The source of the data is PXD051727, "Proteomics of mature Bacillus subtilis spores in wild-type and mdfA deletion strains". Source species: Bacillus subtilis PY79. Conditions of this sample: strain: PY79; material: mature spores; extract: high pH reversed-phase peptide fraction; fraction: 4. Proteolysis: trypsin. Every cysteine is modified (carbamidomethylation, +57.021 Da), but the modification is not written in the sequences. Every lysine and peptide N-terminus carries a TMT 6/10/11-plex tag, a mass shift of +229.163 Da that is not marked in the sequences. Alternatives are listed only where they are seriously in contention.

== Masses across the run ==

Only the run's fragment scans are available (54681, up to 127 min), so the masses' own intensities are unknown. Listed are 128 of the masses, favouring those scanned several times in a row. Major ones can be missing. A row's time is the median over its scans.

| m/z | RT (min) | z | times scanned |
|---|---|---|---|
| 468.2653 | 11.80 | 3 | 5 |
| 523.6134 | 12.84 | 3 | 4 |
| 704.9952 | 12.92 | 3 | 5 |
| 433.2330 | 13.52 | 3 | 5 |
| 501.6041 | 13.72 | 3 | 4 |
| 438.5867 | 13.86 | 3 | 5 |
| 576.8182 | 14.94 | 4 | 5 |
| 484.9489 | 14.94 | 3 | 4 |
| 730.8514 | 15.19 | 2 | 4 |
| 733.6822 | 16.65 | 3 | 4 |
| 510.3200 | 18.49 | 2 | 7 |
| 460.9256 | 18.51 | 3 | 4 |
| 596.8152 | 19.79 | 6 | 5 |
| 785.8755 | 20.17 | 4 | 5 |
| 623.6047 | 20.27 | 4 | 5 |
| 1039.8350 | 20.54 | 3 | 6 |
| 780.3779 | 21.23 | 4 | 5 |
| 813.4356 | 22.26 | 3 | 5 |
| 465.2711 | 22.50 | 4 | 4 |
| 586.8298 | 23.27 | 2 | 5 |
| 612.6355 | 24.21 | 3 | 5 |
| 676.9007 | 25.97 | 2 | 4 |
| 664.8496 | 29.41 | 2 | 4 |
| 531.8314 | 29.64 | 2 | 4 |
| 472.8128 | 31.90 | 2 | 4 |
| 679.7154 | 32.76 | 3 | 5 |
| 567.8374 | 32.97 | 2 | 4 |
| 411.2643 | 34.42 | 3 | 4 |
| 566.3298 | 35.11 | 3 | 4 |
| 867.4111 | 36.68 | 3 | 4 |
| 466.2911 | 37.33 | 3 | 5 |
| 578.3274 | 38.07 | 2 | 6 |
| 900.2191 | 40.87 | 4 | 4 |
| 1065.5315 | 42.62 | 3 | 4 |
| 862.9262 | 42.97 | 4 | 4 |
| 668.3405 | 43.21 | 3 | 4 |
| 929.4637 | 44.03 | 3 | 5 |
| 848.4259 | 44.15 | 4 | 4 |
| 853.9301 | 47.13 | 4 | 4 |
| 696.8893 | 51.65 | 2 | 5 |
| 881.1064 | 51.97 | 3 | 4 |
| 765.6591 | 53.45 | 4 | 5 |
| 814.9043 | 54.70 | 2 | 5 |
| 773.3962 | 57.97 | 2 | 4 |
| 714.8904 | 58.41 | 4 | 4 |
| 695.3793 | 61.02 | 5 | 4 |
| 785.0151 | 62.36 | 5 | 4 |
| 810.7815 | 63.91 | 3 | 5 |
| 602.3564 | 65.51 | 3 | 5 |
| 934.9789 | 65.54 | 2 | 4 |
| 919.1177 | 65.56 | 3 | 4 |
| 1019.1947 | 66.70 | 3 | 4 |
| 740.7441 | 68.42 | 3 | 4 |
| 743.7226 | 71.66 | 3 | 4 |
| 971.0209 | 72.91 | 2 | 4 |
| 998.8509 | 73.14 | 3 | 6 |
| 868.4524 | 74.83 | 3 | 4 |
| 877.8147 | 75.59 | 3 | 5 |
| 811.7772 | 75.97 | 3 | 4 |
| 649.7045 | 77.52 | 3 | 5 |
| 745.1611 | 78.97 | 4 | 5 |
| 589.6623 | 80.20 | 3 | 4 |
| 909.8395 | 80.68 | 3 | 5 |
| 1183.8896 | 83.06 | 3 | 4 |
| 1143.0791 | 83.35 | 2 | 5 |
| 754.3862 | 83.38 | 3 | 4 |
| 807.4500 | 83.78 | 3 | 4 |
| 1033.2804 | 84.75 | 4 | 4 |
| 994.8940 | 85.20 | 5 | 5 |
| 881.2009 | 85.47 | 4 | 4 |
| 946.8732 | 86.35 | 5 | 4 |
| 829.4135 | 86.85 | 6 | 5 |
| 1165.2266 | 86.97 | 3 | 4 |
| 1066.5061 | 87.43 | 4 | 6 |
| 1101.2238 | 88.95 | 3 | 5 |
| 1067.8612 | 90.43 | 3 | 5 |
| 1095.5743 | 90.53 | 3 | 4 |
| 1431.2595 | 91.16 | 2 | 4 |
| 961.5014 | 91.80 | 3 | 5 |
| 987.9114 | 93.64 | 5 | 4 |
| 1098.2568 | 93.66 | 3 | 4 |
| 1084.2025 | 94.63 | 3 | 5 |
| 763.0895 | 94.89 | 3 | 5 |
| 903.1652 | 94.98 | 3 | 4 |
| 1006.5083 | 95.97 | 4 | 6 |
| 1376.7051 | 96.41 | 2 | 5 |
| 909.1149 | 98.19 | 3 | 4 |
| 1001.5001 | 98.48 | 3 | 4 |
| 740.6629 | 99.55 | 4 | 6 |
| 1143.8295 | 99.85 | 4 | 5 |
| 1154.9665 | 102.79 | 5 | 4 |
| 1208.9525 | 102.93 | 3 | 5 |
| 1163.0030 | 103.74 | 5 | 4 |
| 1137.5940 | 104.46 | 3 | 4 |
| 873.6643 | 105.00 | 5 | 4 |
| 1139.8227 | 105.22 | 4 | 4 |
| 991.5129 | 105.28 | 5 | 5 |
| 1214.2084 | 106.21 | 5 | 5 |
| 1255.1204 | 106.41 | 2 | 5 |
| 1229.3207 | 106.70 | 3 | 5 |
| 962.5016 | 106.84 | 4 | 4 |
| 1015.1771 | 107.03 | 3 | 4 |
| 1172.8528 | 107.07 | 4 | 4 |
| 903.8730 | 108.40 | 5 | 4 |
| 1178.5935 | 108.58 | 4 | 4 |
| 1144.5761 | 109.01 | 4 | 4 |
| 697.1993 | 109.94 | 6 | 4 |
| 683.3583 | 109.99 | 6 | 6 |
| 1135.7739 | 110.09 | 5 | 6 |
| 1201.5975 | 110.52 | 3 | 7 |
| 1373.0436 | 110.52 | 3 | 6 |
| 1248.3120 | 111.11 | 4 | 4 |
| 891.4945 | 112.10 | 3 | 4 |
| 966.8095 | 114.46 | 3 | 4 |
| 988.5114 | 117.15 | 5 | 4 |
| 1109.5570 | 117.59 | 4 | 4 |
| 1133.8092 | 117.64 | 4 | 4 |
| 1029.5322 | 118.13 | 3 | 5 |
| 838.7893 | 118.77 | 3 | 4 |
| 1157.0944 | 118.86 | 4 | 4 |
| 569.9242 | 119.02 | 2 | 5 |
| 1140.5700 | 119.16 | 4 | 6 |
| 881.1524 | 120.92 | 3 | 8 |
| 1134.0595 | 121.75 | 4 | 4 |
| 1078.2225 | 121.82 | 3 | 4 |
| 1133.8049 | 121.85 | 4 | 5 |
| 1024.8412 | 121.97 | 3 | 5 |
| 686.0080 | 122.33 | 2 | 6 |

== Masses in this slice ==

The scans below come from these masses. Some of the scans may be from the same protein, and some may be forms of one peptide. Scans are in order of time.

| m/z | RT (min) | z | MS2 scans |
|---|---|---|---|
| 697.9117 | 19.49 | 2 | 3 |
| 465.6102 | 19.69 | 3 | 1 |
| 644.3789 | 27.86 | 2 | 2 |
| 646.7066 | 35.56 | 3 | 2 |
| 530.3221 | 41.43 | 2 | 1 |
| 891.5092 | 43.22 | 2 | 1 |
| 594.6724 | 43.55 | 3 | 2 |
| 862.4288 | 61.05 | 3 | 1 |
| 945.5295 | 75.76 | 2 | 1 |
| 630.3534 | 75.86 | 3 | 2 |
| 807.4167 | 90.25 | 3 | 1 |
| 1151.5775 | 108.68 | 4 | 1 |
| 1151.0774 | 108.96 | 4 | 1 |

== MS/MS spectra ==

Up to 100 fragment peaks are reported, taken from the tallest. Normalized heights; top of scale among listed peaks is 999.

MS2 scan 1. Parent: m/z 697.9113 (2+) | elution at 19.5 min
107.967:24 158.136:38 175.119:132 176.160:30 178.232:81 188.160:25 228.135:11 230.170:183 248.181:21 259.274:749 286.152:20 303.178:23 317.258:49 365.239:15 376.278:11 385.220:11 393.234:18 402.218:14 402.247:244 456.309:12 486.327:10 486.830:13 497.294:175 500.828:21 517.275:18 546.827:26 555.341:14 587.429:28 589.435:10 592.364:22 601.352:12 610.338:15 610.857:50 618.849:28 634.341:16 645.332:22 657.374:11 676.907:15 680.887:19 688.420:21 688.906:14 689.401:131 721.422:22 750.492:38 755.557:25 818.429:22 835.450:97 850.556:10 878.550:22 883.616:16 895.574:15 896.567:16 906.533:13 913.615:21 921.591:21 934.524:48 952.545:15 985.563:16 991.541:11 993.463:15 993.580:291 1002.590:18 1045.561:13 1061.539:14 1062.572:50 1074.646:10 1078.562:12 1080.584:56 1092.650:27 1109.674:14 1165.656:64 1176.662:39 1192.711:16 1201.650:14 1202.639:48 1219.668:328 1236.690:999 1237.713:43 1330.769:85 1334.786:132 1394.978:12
Interpreted peaks:
mz,ion
175.119,y1 +R
303.178,y2 +Q
402.247,y3 +V
517.275,y4 +D
645.332,y5 +Q
1002.590,y6 +K
393.234,b1 +Y
750.492,b2 +K
878.550,b3 +Q
993.580,b4 +D
497.294,b4(2+)
1092.650,b5 +V
546.827,b5(2+)
610.857,b6(2+) +Q
286.152,y2-NH3
385.220,y3-NH3
985.563,y6-NH3
1074.646,b5-H2O
365.239,a1
850.556,a3
688.906,precursor-H2O(2+)
689.401,precursor-NH3(2+)
601.352,internal-KQD
230.170,intact tag
Proposed sequence: YKQDVQR, near certain

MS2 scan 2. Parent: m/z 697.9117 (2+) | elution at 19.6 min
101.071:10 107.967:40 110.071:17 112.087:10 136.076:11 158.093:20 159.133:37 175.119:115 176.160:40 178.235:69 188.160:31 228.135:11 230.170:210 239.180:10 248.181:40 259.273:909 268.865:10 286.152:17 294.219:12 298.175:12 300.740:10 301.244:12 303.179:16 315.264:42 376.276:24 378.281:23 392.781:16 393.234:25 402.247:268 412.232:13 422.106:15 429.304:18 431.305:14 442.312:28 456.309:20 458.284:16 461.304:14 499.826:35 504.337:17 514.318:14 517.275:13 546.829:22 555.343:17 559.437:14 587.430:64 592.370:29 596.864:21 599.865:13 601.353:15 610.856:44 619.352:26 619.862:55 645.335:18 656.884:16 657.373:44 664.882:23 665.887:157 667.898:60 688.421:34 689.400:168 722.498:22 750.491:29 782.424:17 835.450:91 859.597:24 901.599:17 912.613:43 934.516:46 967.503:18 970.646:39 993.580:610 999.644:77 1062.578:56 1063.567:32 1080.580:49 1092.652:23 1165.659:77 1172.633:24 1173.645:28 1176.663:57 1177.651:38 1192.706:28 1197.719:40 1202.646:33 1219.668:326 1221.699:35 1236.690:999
The same precursor as scan 1 and at about the same time. The peaks in common include that scan's b5, b5(2+), b6(2+), y1, y2, y3, y4 and y5.
Interpreted peaks:
mz,ion
175.119,y1 +R
303.179,y2 +Q
402.247,y3 +V
517.275,y4 +D
645.335,y5 +Q
393.234,b1 +Y
750.491,b2 +K
993.580,b4 +QD
1092.652,b5 +V
546.829,b5(2+)
610.856,b6(2+) +Q
158.093,y1-NH3
286.152,y2-NH3
722.498,a2
689.400,precursor-NH3(2+)
601.353,internal-KQD
101.071,immonium Q
112.087,immonium R-NH3
136.076,immonium Y
230.170,intact tag
Proposed sequence: YKQDVQR, near certain

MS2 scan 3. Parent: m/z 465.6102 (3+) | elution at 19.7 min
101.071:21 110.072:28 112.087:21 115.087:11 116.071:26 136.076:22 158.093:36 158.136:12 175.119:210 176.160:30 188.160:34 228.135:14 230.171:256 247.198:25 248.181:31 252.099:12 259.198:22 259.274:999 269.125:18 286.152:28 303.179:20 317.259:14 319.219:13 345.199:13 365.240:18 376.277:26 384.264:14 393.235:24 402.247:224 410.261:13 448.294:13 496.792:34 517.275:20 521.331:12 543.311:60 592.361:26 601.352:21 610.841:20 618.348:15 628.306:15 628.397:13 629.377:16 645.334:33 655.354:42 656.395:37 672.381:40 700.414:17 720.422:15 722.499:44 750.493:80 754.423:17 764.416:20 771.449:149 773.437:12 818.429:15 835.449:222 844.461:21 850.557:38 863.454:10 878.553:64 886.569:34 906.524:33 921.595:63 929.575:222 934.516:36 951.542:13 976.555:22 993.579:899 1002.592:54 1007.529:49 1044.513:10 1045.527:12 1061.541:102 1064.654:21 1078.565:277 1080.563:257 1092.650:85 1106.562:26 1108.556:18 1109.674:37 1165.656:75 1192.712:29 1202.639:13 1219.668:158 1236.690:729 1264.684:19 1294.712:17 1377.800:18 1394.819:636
The same neutral mass as scan 2, in a different charge state and at about the same time. Recurring here: that scan's b2, b4, b5, y1, y2, y3, y4 and y5.
Interpreted peaks:
mz,ion
175.119,y1 +R
303.179,y2 +Q
402.247,y3 +V
517.275,y4 +D
645.334,y5 +Q
1002.592,y6 +K
393.235,b1 +Y
750.493,b2 +K
878.553,b3 +Q
993.579,b4 +D
1092.650,b5 +V
158.093,y1-NH3
286.152,y2-NH3
628.306,y5-NH3
976.555,b4-NH3
365.240,a1
722.499,a2
850.557,a3
1064.654,a5
1394.819,precursor
601.352,internal-KQD
101.071,immonium Q
112.087,immonium R-NH3
136.076,immonium Y
230.171,intact tag
Proposed sequence: YKQDVQR, near certain

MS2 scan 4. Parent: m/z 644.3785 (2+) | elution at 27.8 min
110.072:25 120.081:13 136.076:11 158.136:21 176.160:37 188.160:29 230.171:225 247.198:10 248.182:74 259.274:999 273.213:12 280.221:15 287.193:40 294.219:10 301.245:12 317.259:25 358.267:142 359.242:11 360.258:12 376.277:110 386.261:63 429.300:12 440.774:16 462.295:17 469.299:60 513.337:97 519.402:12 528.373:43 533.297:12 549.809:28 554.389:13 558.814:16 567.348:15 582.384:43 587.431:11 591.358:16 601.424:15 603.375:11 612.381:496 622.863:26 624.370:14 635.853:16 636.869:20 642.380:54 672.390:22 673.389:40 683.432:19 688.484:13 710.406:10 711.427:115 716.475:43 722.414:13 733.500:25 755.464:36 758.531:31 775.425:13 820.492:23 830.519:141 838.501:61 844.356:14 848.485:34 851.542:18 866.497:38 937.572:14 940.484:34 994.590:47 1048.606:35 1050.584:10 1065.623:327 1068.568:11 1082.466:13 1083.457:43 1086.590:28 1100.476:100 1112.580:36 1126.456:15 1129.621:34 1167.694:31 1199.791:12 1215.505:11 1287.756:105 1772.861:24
Interpreted peaks:
mz,ion
376.277,y1 +K
513.337,y2 +H
642.380,y3 +E
755.464,y4 +I
287.193,b1 +G
386.261,b2 +V
533.297,b3 +M[+15.9949]
775.425,b5 +IE
624.370,y3-H2O
838.501,y5-CH4SO
937.572,y6-CH4SO
469.299,b3-CH4SO
582.384,b4-CH4SO
711.427,b5-CH4SO
848.485,b6-CH4SO
358.267,a2
612.381,precursor-CH4SO(2+)
1287.756,precursor
110.072,immonium H
230.171,intact tag
Proposed sequence: GVM[+15.9949]IEHK, very likely

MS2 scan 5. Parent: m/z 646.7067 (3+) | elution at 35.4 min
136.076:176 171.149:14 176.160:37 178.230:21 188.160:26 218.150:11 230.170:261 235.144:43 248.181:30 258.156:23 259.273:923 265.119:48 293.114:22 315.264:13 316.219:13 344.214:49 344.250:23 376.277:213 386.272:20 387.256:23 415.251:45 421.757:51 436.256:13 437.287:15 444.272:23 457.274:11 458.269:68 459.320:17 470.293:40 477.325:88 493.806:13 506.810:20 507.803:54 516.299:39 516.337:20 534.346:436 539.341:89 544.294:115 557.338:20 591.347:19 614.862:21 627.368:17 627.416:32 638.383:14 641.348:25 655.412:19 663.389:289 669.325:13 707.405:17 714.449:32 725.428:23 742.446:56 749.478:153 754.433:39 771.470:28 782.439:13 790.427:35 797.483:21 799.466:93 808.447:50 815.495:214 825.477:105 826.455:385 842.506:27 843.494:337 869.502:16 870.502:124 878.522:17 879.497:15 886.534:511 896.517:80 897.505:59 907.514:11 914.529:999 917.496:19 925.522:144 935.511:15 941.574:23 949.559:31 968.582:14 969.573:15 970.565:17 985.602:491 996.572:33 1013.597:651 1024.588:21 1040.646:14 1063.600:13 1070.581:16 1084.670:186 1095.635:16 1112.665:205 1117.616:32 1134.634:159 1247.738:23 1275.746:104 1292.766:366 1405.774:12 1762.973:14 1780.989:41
Interpreted peaks:
mz,ion
376.277,y1 +K
477.325,y2 +T
534.346,y3 +G
663.389,y4 +E
826.455,y5 +Y
925.522,y6 +V
1024.588,y7 +V
1095.635,y8 +A
386.272,b1 +R
655.412,b4 +TPA
742.446,b5 +S
843.494,b6 +T
914.529,b7 +A
1013.597,b8 +V
1112.665,b9 +V
516.337,y3-H2O
808.447,y5-H2O
907.514,y6-H2O
470.293,b2-NH3
638.383,b4-NH3
825.477,b6-H2O
896.517,b7-H2O
897.505,b7-NH3
996.572,b8-NH3
627.416,a4
714.449,a5
815.495,a6
886.534,a7
985.602,a8
1084.670,a9
265.119,internal-YE-CO
293.114,internal-YE
136.076,immonium Y
230.170,intact tag
Proposed sequence: RTPASTAVVYEGTK, near certain
Probable co-eluting peptide: NAEPIYK (2+), giving b2 415.251, y2 539.341, b3 544.294, b4 641.348, y4 749.478, b5 754.433, y5 878.522, b6 917.496, y6 949.559

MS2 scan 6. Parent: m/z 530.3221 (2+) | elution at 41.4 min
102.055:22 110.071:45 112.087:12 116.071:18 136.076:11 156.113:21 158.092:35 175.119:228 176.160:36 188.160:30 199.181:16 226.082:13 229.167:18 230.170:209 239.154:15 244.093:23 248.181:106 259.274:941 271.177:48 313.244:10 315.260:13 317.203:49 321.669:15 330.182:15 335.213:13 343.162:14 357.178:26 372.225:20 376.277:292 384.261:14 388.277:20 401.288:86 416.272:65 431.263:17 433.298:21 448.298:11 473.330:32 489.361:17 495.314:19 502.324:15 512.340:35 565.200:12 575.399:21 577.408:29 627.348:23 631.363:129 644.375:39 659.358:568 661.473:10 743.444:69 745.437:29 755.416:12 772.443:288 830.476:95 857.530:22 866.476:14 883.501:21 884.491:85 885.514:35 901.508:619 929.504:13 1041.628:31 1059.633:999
Interpreted peaks:
mz,ion
175.119,y1 +R
401.288,y3 +LI
644.375,y5 +NE
743.444,y6 +V
372.225,y6(2+)
317.203,b1 +S
416.272,b2 +V
659.358,b4 +NE
772.443,b5 +L
158.092,y1-NH3
271.177,y2-NH3
384.261,y3-NH3
627.348,y5-NH3
755.416,b5-NH3
388.277,a2
502.324,a3
631.363,a4
1059.633,precursor
343.162,internal-VNE
357.178,internal-NEL
102.055,immonium E
112.087,immonium R-NH3
230.170,intact tag
Proposed sequence: SVNELIR, near certain

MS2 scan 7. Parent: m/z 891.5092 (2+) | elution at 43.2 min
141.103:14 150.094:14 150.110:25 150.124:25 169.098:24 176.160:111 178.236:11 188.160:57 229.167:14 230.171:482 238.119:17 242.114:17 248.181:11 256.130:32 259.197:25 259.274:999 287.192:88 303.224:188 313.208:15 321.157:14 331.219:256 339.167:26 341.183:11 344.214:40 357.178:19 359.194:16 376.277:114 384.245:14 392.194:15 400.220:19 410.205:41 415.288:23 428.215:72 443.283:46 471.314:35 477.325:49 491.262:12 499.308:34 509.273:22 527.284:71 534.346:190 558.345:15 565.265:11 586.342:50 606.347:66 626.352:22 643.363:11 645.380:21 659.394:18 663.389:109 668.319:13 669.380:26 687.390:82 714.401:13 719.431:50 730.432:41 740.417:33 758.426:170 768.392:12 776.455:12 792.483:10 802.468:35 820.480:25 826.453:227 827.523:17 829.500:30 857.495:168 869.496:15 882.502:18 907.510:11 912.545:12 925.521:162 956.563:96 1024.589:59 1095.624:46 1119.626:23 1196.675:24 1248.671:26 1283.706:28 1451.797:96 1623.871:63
Relative to scan 5, this peptide measures about 156.09 Da lighter. Recurring here: scan 5's y1, y2, y3, y4, y5, y6, y7 and y8. Shifted by that mass: scan 5's b4 to 499.308 (b3 here), b5 to 586.342 (b4 here), b6 to 687.390 (b5 here), b7 to 758.426 (b6 here), b8 to 857.495 (b7 here).
Interpreted peaks:
mz,ion
376.277,y1 +K
477.325,y2 +T
534.346,y3 +G
663.389,y4 +E
826.453,y5 +Y
925.521,y6 +V
1024.589,y7 +V
1095.624,y8 +A
1196.675,y9 +T
1283.706,y10 +S
1451.797,y12 +PA
331.219,b1 +T
499.308,b3 +PA
586.342,b4 +S
687.390,b5 +T
758.426,b6 +A
857.495,b7 +V
956.563,b8 +V
1119.626,b9 +Y
1248.671,b10 +E
645.380,y4-H2O
907.510,y6-H2O
669.380,b5-H2O
740.417,b6-H2O
303.224,a1
471.314,a3
558.345,a4
659.394,a5
730.432,a6
829.500,a7
882.502,precursor-H2O(2+)
141.103,internal-PA-CO
169.098,internal-PA
238.119,internal-PAS-H2O
256.130,internal-PAS
357.178,internal-PAST
359.194,internal-STAV
428.215,internal-PASTA
527.284,internal-PASTAV
230.171,intact tag
Proposed sequence: TPASTAVVYEGTK, near certain

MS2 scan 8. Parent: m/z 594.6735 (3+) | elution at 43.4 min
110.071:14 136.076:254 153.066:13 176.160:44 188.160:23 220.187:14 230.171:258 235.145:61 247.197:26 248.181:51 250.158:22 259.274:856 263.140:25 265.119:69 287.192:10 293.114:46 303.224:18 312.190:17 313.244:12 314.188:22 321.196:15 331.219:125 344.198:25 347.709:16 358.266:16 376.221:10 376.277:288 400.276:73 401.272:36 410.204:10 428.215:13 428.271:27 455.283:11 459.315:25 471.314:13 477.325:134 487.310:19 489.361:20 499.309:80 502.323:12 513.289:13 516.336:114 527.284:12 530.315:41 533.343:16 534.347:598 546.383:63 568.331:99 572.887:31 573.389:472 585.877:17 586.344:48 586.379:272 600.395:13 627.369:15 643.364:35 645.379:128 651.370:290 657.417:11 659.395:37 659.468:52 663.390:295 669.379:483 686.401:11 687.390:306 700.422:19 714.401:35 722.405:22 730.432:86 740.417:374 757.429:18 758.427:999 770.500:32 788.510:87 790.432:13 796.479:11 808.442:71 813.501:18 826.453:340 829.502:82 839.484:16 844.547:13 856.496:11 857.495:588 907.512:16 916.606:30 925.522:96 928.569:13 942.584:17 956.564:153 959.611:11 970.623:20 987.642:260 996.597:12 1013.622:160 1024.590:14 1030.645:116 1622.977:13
The same neutral mass as scan 7, at another charge and at about the same time. Recurring here: scan 7's b8, y1, y2, y3, y4, y5, y6 and y7.
Interpreted peaks:
mz,ion
376.277,y1 +K
477.325,y2 +T
534.347,y3 +G
663.390,y4 +E
826.453,y5 +Y
925.522,y6 +V
1024.590,y7 +V
331.219,b1 +T
428.271,b2 +P
499.309,b3 +A
586.344,b4 +S
687.390,b5 +T
758.427,b6 +A
857.495,b7 +V
956.564,b8 +V
358.266,y1-H2O
459.315,y2-H2O
516.336,y3-H2O
645.379,y4-H2O
808.442,y5-H2O
907.512,y6-H2O
568.331,b4-H2O
669.379,b5-H2O
740.417,b6-H2O
839.484,b7-H2O
303.224,a1
400.276,a2
471.314,a3
659.395,a5
730.432,a6
829.502,a7
928.569,a8
235.145,internal-VY-CO
263.140,internal-VY
265.119,internal-YE-CO
293.114,internal-YE
428.215,internal-PASTA
527.284,internal-PASTAV
136.076,immonium Y
230.171,intact tag
Proposed sequence: TPASTAVVYEGTK, near certain

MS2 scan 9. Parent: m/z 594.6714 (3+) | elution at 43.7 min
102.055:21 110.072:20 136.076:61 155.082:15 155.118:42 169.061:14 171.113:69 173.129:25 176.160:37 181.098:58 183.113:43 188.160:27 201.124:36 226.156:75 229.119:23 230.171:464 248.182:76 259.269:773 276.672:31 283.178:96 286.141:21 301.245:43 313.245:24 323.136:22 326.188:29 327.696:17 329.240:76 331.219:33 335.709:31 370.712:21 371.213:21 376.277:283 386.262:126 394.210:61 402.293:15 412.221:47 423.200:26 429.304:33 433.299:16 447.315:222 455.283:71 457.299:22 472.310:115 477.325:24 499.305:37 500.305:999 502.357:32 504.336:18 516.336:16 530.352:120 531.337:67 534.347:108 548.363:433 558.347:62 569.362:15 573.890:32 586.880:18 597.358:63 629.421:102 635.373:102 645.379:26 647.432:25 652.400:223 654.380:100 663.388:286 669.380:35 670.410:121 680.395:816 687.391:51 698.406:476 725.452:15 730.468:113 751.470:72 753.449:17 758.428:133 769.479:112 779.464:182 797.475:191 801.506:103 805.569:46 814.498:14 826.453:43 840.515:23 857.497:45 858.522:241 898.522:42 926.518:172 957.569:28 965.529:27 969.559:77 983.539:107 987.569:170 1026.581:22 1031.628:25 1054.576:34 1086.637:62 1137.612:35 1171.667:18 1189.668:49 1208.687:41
Same precursor as scan 8 and at about the same time. The peaks in common include that scan's b5, b6, b7, y1, y2, y3, y4 and y5.
Interpreted peaks:
mz,ion
376.277,y1 +K
477.325,y2 +T
534.347,y3 +G
663.388,y4 +E
826.453,y5 +Y
331.219,b1 +T
499.305,b3 +PA
687.391,b5 +ST
758.428,b6 +A
857.497,b7 +V
516.336,y3-H2O
645.379,y4-H2O
669.380,b5-H2O
102.055,immonium E
136.076,immonium Y
230.171,intact tag
Proposed sequence: TPASTAVVYEGTK, very likely

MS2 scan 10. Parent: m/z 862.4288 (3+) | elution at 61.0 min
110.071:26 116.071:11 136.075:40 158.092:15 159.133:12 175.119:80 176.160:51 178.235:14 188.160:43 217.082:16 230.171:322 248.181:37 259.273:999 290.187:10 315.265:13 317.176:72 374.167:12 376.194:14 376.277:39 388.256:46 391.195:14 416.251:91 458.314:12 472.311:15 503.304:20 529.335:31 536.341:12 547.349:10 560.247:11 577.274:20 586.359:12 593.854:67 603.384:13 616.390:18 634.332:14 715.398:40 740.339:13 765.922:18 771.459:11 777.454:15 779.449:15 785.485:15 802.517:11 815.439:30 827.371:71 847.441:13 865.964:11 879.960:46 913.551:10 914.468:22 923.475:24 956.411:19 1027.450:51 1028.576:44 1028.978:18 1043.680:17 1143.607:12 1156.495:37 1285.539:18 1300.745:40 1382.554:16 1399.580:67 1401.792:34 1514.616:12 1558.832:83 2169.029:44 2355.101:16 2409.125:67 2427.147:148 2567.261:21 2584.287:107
Interpreted peaks:
mz,ion
175.119,y1 +R
391.195,y3 +SE
577.274,y4 +W
740.339,y5 +Y
827.371,y6 +S
956.411,y7 +E
1027.450,y8 +A
1156.495,y9 +E
1285.539,y10 +E
1399.580,y11 +N
1514.616,y12 +D
1028.978,y15(2+) +GKQ
416.251,b1 +W
529.335,b2 +L
586.359,b3 +G
472.311,b4(2+) +K
536.341,b5(2+) +Q
593.854,b6(2+) +D
1300.745,b7 +N
715.398,b8(2+) +E
1558.832,b9 +E
815.439,b10(2+) +A
879.960,b11(2+) +E
923.475,b12(2+) +S
158.092,y1-NH3
374.167,y3-NH3
560.247,y4-NH3
1382.554,y11-NH3
914.468,b12-H2O(2+)
388.256,a1
136.075,immonium Y
230.171,intact tag
Proposed sequence: WLGKQDNEEAESYWSER, near certain

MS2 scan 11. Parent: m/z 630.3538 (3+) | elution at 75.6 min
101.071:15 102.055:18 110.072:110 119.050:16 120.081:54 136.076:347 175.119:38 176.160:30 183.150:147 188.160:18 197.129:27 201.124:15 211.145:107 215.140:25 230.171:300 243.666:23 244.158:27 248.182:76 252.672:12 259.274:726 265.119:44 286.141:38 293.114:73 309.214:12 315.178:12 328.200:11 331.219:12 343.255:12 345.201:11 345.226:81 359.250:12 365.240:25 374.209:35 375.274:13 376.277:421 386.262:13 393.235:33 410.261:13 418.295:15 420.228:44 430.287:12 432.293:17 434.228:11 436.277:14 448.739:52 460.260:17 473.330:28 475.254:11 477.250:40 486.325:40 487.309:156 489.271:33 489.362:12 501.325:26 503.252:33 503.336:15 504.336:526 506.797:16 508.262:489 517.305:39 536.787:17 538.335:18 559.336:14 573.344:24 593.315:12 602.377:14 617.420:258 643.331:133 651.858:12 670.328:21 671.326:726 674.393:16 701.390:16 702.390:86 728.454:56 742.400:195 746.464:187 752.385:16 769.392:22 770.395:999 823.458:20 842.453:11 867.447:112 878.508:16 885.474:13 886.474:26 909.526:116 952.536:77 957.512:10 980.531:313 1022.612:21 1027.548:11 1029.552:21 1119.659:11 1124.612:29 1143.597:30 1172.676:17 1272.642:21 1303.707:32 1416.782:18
Interpreted peaks:
mz,ion
376.277,y1 +K
504.336,y2 +Q
252.672,y2(2+)
617.420,y3 +I
309.214,y3(2+)
746.464,y4 +E
909.526,y5 +Y
1022.612,y6 +L
1119.659,y7 +P
393.235,b1 +Y
508.262,b2 +D
671.326,b3 +Y
770.395,b4 +V
867.447,b5 +P
980.531,b6 +L
1143.597,b7 +Y
1272.642,b8 +E
359.250,y1-NH3
486.325,y2-H2O
487.309,y2-NH3
244.158,y2-NH3(2+)
728.454,y4-H2O
752.385,b4-H2O
365.240,a1
643.331,a3
742.400,a4
952.536,a6
183.150,internal-PL-CO
197.129,internal-VP
211.145,internal-PL
265.119,internal-YE-CO
293.114,internal-YE
374.209,internal-PLY
503.252,internal-PLYE
101.071,immonium Q
102.055,immonium E
136.076,immonium Y
230.171,intact tag
Proposed sequence: YDYVPLYEIQK, near certain

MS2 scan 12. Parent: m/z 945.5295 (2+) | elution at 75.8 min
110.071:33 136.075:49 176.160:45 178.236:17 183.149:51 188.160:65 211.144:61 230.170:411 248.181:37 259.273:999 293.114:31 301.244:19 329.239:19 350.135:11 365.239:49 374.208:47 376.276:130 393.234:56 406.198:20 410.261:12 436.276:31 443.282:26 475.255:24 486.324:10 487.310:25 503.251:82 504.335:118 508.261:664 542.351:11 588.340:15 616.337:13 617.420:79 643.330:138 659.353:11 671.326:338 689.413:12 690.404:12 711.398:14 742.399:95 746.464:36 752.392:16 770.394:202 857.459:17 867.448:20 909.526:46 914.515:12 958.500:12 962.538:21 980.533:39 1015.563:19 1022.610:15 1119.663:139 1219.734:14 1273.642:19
Interpreted peaks:
mz,ion
376.276,y1 +K
504.335,y2 +Q
617.420,y3 +I
746.464,y4 +E
909.526,y5 +Y
1022.610,y6 +L
1119.663,y7 +P
393.234,b1 +Y
508.261,b2 +D
671.326,b3 +Y
770.394,b4 +V
867.448,b5 +P
980.533,b6 +L
486.324,y2-H2O
487.310,y2-NH3
365.239,a1
643.330,a3
742.399,a4
183.149,internal-PL-CO
211.144,internal-PL
293.114,internal-YE
374.208,internal-PLY
406.198,internal-LYE
503.251,internal-PLYE
616.337,internal-PLYEI
136.075,immonium Y
230.170,intact tag
Proposed sequence: YDYVPLYEIQK selected as M+1, near certain

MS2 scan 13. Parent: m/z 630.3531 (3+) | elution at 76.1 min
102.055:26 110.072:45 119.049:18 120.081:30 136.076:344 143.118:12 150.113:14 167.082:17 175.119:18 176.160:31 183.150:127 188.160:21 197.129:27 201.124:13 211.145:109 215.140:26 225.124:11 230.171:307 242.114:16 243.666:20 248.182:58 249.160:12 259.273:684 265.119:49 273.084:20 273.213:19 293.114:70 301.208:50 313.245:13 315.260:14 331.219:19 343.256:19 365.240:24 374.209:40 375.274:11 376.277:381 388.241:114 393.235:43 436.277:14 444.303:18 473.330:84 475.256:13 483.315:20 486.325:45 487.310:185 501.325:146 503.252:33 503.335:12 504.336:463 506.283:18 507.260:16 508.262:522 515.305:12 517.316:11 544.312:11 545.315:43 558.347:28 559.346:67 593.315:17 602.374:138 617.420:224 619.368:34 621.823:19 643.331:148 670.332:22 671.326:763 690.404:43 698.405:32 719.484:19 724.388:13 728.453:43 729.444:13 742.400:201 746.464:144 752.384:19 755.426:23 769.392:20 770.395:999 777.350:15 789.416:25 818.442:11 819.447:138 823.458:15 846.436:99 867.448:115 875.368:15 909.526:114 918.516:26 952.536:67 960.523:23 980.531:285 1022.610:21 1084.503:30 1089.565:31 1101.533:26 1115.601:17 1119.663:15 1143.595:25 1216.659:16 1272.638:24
Same precursor as scan 11. The peaks in common include scan 11's b8, y1, y2, y3, y4, y5, y6 and y7.
Interpreted peaks:
mz,ion
376.277,y1 +K
504.336,y2 +Q
617.420,y3 +I
746.464,y4 +E
909.526,y5 +Y
1022.610,y6 +L
1119.663,y7 +P
393.235,b1 +Y
508.262,b2 +D
671.326,b3 +Y
770.395,b4 +V
867.448,b5 +P
980.531,b6 +L
1143.595,b7 +Y
1272.638,b8 +E
486.325,y2-H2O
487.310,y2-NH3
728.453,y4-H2O
729.444,y4-NH3
752.384,b4-H2O
365.240,a1
643.331,a3
742.400,a4
952.536,a6
1115.601,a7
183.150,internal-PL-CO
197.129,internal-VP
211.145,internal-PL
265.119,internal-YE-CO
293.114,internal-YE
374.209,internal-PLY
503.252,internal-PLYE
102.055,immonium E
136.076,immonium Y
230.171,intact tag
Proposed sequence: YDYVPLYEIQK, near certain

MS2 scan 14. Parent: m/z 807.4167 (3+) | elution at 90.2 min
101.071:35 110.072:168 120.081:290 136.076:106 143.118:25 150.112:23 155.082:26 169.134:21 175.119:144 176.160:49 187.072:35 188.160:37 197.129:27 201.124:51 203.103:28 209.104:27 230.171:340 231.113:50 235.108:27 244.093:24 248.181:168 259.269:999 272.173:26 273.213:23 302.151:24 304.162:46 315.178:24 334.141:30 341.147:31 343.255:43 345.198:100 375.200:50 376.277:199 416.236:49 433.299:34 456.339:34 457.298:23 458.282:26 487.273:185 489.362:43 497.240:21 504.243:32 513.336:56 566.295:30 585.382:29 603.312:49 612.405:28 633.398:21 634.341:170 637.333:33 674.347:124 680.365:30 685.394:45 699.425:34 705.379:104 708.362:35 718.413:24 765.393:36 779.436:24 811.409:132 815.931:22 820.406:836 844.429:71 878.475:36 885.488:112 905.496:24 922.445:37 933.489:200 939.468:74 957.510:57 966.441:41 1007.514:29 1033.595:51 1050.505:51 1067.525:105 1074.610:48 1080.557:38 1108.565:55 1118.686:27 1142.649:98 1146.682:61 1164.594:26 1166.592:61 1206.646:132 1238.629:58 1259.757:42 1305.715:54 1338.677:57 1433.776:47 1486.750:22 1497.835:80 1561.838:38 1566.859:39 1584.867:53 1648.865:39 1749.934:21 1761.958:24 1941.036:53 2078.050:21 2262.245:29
Interpreted peaks:
mz,ion
175.119,y1 +R
304.162,y2 +E
375.200,y3 +A
504.243,y4 +E
603.312,y5 +V
674.347,y6 +A
811.409,y7 +H
939.468,y8 +Q
1067.525,y9 +Q
1166.592,y10 +V
1338.677,y12 +TA
345.198,b1 +D
416.236,b2 +A
487.273,b3 +A
634.341,b4 +F
705.379,b5 +A
820.406,b6 +D
933.489,b7 +I
1080.557,b8 +F
922.445,y8-NH3
1050.505,y9-NH3
905.496,a7
187.072,internal-AD
209.104,internal-HA
334.141,internal-FAD
101.071,immonium Q
110.072,immonium H
120.081,immonium F
230.171,intact tag
Proposed sequence: DAAFADIFTAVQQHAVEAER selected as M+2, near certain

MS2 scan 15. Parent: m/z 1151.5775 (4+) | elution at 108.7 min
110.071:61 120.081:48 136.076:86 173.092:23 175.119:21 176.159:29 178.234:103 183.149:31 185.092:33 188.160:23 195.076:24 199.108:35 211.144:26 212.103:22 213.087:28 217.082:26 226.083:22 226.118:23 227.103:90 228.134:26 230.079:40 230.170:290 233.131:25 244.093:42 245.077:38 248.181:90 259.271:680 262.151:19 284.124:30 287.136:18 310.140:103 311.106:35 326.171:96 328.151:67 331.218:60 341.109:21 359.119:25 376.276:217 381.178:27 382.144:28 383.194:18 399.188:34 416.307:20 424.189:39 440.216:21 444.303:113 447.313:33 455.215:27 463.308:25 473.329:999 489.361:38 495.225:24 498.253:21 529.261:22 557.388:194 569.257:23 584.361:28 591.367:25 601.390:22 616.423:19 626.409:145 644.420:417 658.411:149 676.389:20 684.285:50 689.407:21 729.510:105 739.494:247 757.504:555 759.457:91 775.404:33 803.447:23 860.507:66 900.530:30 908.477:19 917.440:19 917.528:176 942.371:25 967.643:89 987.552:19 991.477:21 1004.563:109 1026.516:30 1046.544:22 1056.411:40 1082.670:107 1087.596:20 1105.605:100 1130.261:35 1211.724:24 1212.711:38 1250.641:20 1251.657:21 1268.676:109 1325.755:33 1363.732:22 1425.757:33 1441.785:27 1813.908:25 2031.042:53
Interpreted peaks:
mz,ion
376.276,y1 +K
473.329,y2 +P
601.390,y3 +Q
658.411,y4 +G
759.457,y5 +T
860.507,y6 +T
917.528,y7 +G
1004.563,y8 +S
1105.605,y9 +T
1268.676,y10 +Y
331.218,b1 +T
444.303,b2 +I
557.388,b3 +L
644.420,b4 +S
757.504,b5 +L
967.643,b7 +PL
1082.670,b8 +D
1325.755,b10 +EN
1813.908,b14
584.361,y3-NH3
1087.596,y9-H2O
1251.657,y10-NH3
626.409,b4-H2O
739.494,b5-H2O
416.307,a2
616.423,a4
729.510,a5
173.092,internal-TA
183.149,internal-LP-CO
185.092,internal-N[+0.9840]P-CO
199.108,internal-PE-CO
211.144,internal-LP
213.087,internal-N[+0.9840]P
217.082,internal-DE-CO
226.083,internal-EN-H2O
226.118,internal-QP
227.103,internal-PE
228.134,internal-NL
230.079,internal-ND
244.093,internal-EN
245.077,internal-DE
287.136,internal-TGQ
310.140,internal-PET-H2O
311.106,internal-YM[+15.9949]
326.171,internal-PLD
328.151,internal-PET
341.109,internal-DEN-H2O
359.119,internal-DEN
382.144,internal-AYM[+15.9949]
399.188,internal-PETA
424.189,internal-YM[+15.9949]I
455.215,internal-PLDE
495.225,internal-LAYM[+15.9949]
569.257,internal-PLDEN
684.285,internal-PLDEND
136.076,immonium Y
230.170,intact tag
Proposed sequence: TILSLPLDENDEEN[+0.9840]PETAVTAENLAYM[+15.9949]IYTSGTTGQPK selected as M+2, toss-up; else TILSLPLDENDEENPETAVTAENLAYM[+15.9949]IYTSGTTGQPK selected as M+3, long shot; else TILSLPLDEN[+0.9840]DEENPETAVTAENLAYM[+15.9949]IYTSGTTGQPK selected as M+2, long shot; else TILSLPLDENDEENPETAVTAEN[+0.9840]LAYM[+15.9949]IYTSGTTGQPK selected as M+2, long shot

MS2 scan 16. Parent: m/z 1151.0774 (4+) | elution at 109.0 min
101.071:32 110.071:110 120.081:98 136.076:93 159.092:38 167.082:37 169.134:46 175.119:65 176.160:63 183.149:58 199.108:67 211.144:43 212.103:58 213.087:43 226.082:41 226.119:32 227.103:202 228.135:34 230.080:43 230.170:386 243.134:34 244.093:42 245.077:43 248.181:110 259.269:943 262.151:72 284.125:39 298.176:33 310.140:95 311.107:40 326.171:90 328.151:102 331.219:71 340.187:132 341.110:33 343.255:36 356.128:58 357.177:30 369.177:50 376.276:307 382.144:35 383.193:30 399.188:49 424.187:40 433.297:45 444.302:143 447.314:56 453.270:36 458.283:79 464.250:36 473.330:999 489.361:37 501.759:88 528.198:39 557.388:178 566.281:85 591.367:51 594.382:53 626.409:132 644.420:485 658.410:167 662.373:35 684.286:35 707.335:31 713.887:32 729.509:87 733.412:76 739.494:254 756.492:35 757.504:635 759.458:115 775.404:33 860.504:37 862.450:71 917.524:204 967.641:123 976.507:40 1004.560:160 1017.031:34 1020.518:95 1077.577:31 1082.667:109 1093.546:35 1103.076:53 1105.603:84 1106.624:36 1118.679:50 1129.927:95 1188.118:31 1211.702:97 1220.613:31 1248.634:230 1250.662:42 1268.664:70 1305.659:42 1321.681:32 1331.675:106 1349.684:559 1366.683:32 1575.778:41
Interpreted peaks:
mz,ion
376.276,y1 +K
473.330,y2 +P
658.410,y4 +GQ
759.458,y5 +T
860.504,y6 +T
917.524,y7 +G
1004.560,y8 +S
1105.603,y9 +T
1268.664,y10 +Y
331.219,b1 +T
444.302,b2 +I
557.388,b3 +L
644.420,b4 +S
757.504,b5 +L
967.641,b7 +PL
1082.667,b8 +D
1211.702,b9 +E
1250.662,y10-H2O
626.409,b4-H2O
739.494,b5-H2O
729.509,a5
183.149,internal-LP-CO
199.108,internal-PE-CO
211.144,internal-LP
212.103,internal-NP
226.082,internal-EN-H2O
226.119,internal-QP
227.103,internal-PE
228.135,internal-NL
230.080,internal-ND
244.093,internal-EN
245.077,internal-DE
298.176,internal-SLP
310.140,internal-PET-H2O
311.107,internal-YM[+15.9949]
326.171,internal-PLD
328.151,internal-PET
357.177,internal-ENL
382.144,internal-AYM[+15.9949]
399.188,internal-PETA
684.286,internal-PLDEND
101.071,immonium Q
136.076,immonium Y
230.170,intact tag
Proposed sequence: TILSLPLDENDEENPETAVTAENLAYM[+15.9949]IYTSGTTGQPK selected as M+1, toss-up; else TILSLPLDENDEEN[+0.9840]PETAVTAENLAYM[+15.9949]IYTSGTTGQPK, long shot; else TILSLPLDENDEENPETAVTAEN[+0.9840]LAYM[+15.9949]IYTSGTTGQPK, long shot; else TILSLPLDEN[+0.9840]DEENPETAVTAENLAYM[+15.9949]IYTSGTTGQPK, long shot

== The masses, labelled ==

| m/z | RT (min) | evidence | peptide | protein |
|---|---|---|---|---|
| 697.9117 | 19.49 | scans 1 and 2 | YKQDVQR | srfAB |
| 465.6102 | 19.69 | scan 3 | YKQDVQR | srfAB |
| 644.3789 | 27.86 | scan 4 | GVM[+15.9949]IEHK | srfAB |
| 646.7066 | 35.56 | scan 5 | RTPASTAVVYEGTK | srfAB |
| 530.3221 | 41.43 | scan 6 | SVNELIR | srfAB |
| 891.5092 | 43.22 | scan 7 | TPASTAVVYEGTK | srfAB |
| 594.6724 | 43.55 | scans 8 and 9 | TPASTAVVYEGTK | srfAB |
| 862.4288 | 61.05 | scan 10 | WLGKQDNEEAESYWSER | srfAB |
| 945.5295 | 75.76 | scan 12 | YDYVPLYEIQK selected as M+1 | srfAB |
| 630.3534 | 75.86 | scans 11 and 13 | YDYVPLYEIQK | srfAB |
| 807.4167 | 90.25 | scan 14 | DAAFADIFTAVQQHAVEAER selected as M+2 | srfAB |
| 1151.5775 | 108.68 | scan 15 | TILSLPLDENDEEN[+0.9840]PETAVTAENLAYM[+15.9949]IYTSGTTGQPK selected as M+2 (uncertain) | a variant or close relative of srfAB |
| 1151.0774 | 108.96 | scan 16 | TILSLPLDENDEENPETAVTAENLAYM[+15.9949]IYTSGTTGQPK selected as M+1 (uncertain) | a variant or close relative of srfAB |

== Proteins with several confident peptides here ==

- Scans 1, 2, 3, 4, 5, 6, 7, 8, 9, 10, 11, 12, 13, 14, 15 and 16: 9 peptides of Surfactin synthase subunit 2 (srfAB, Q04747) or of its close relatives.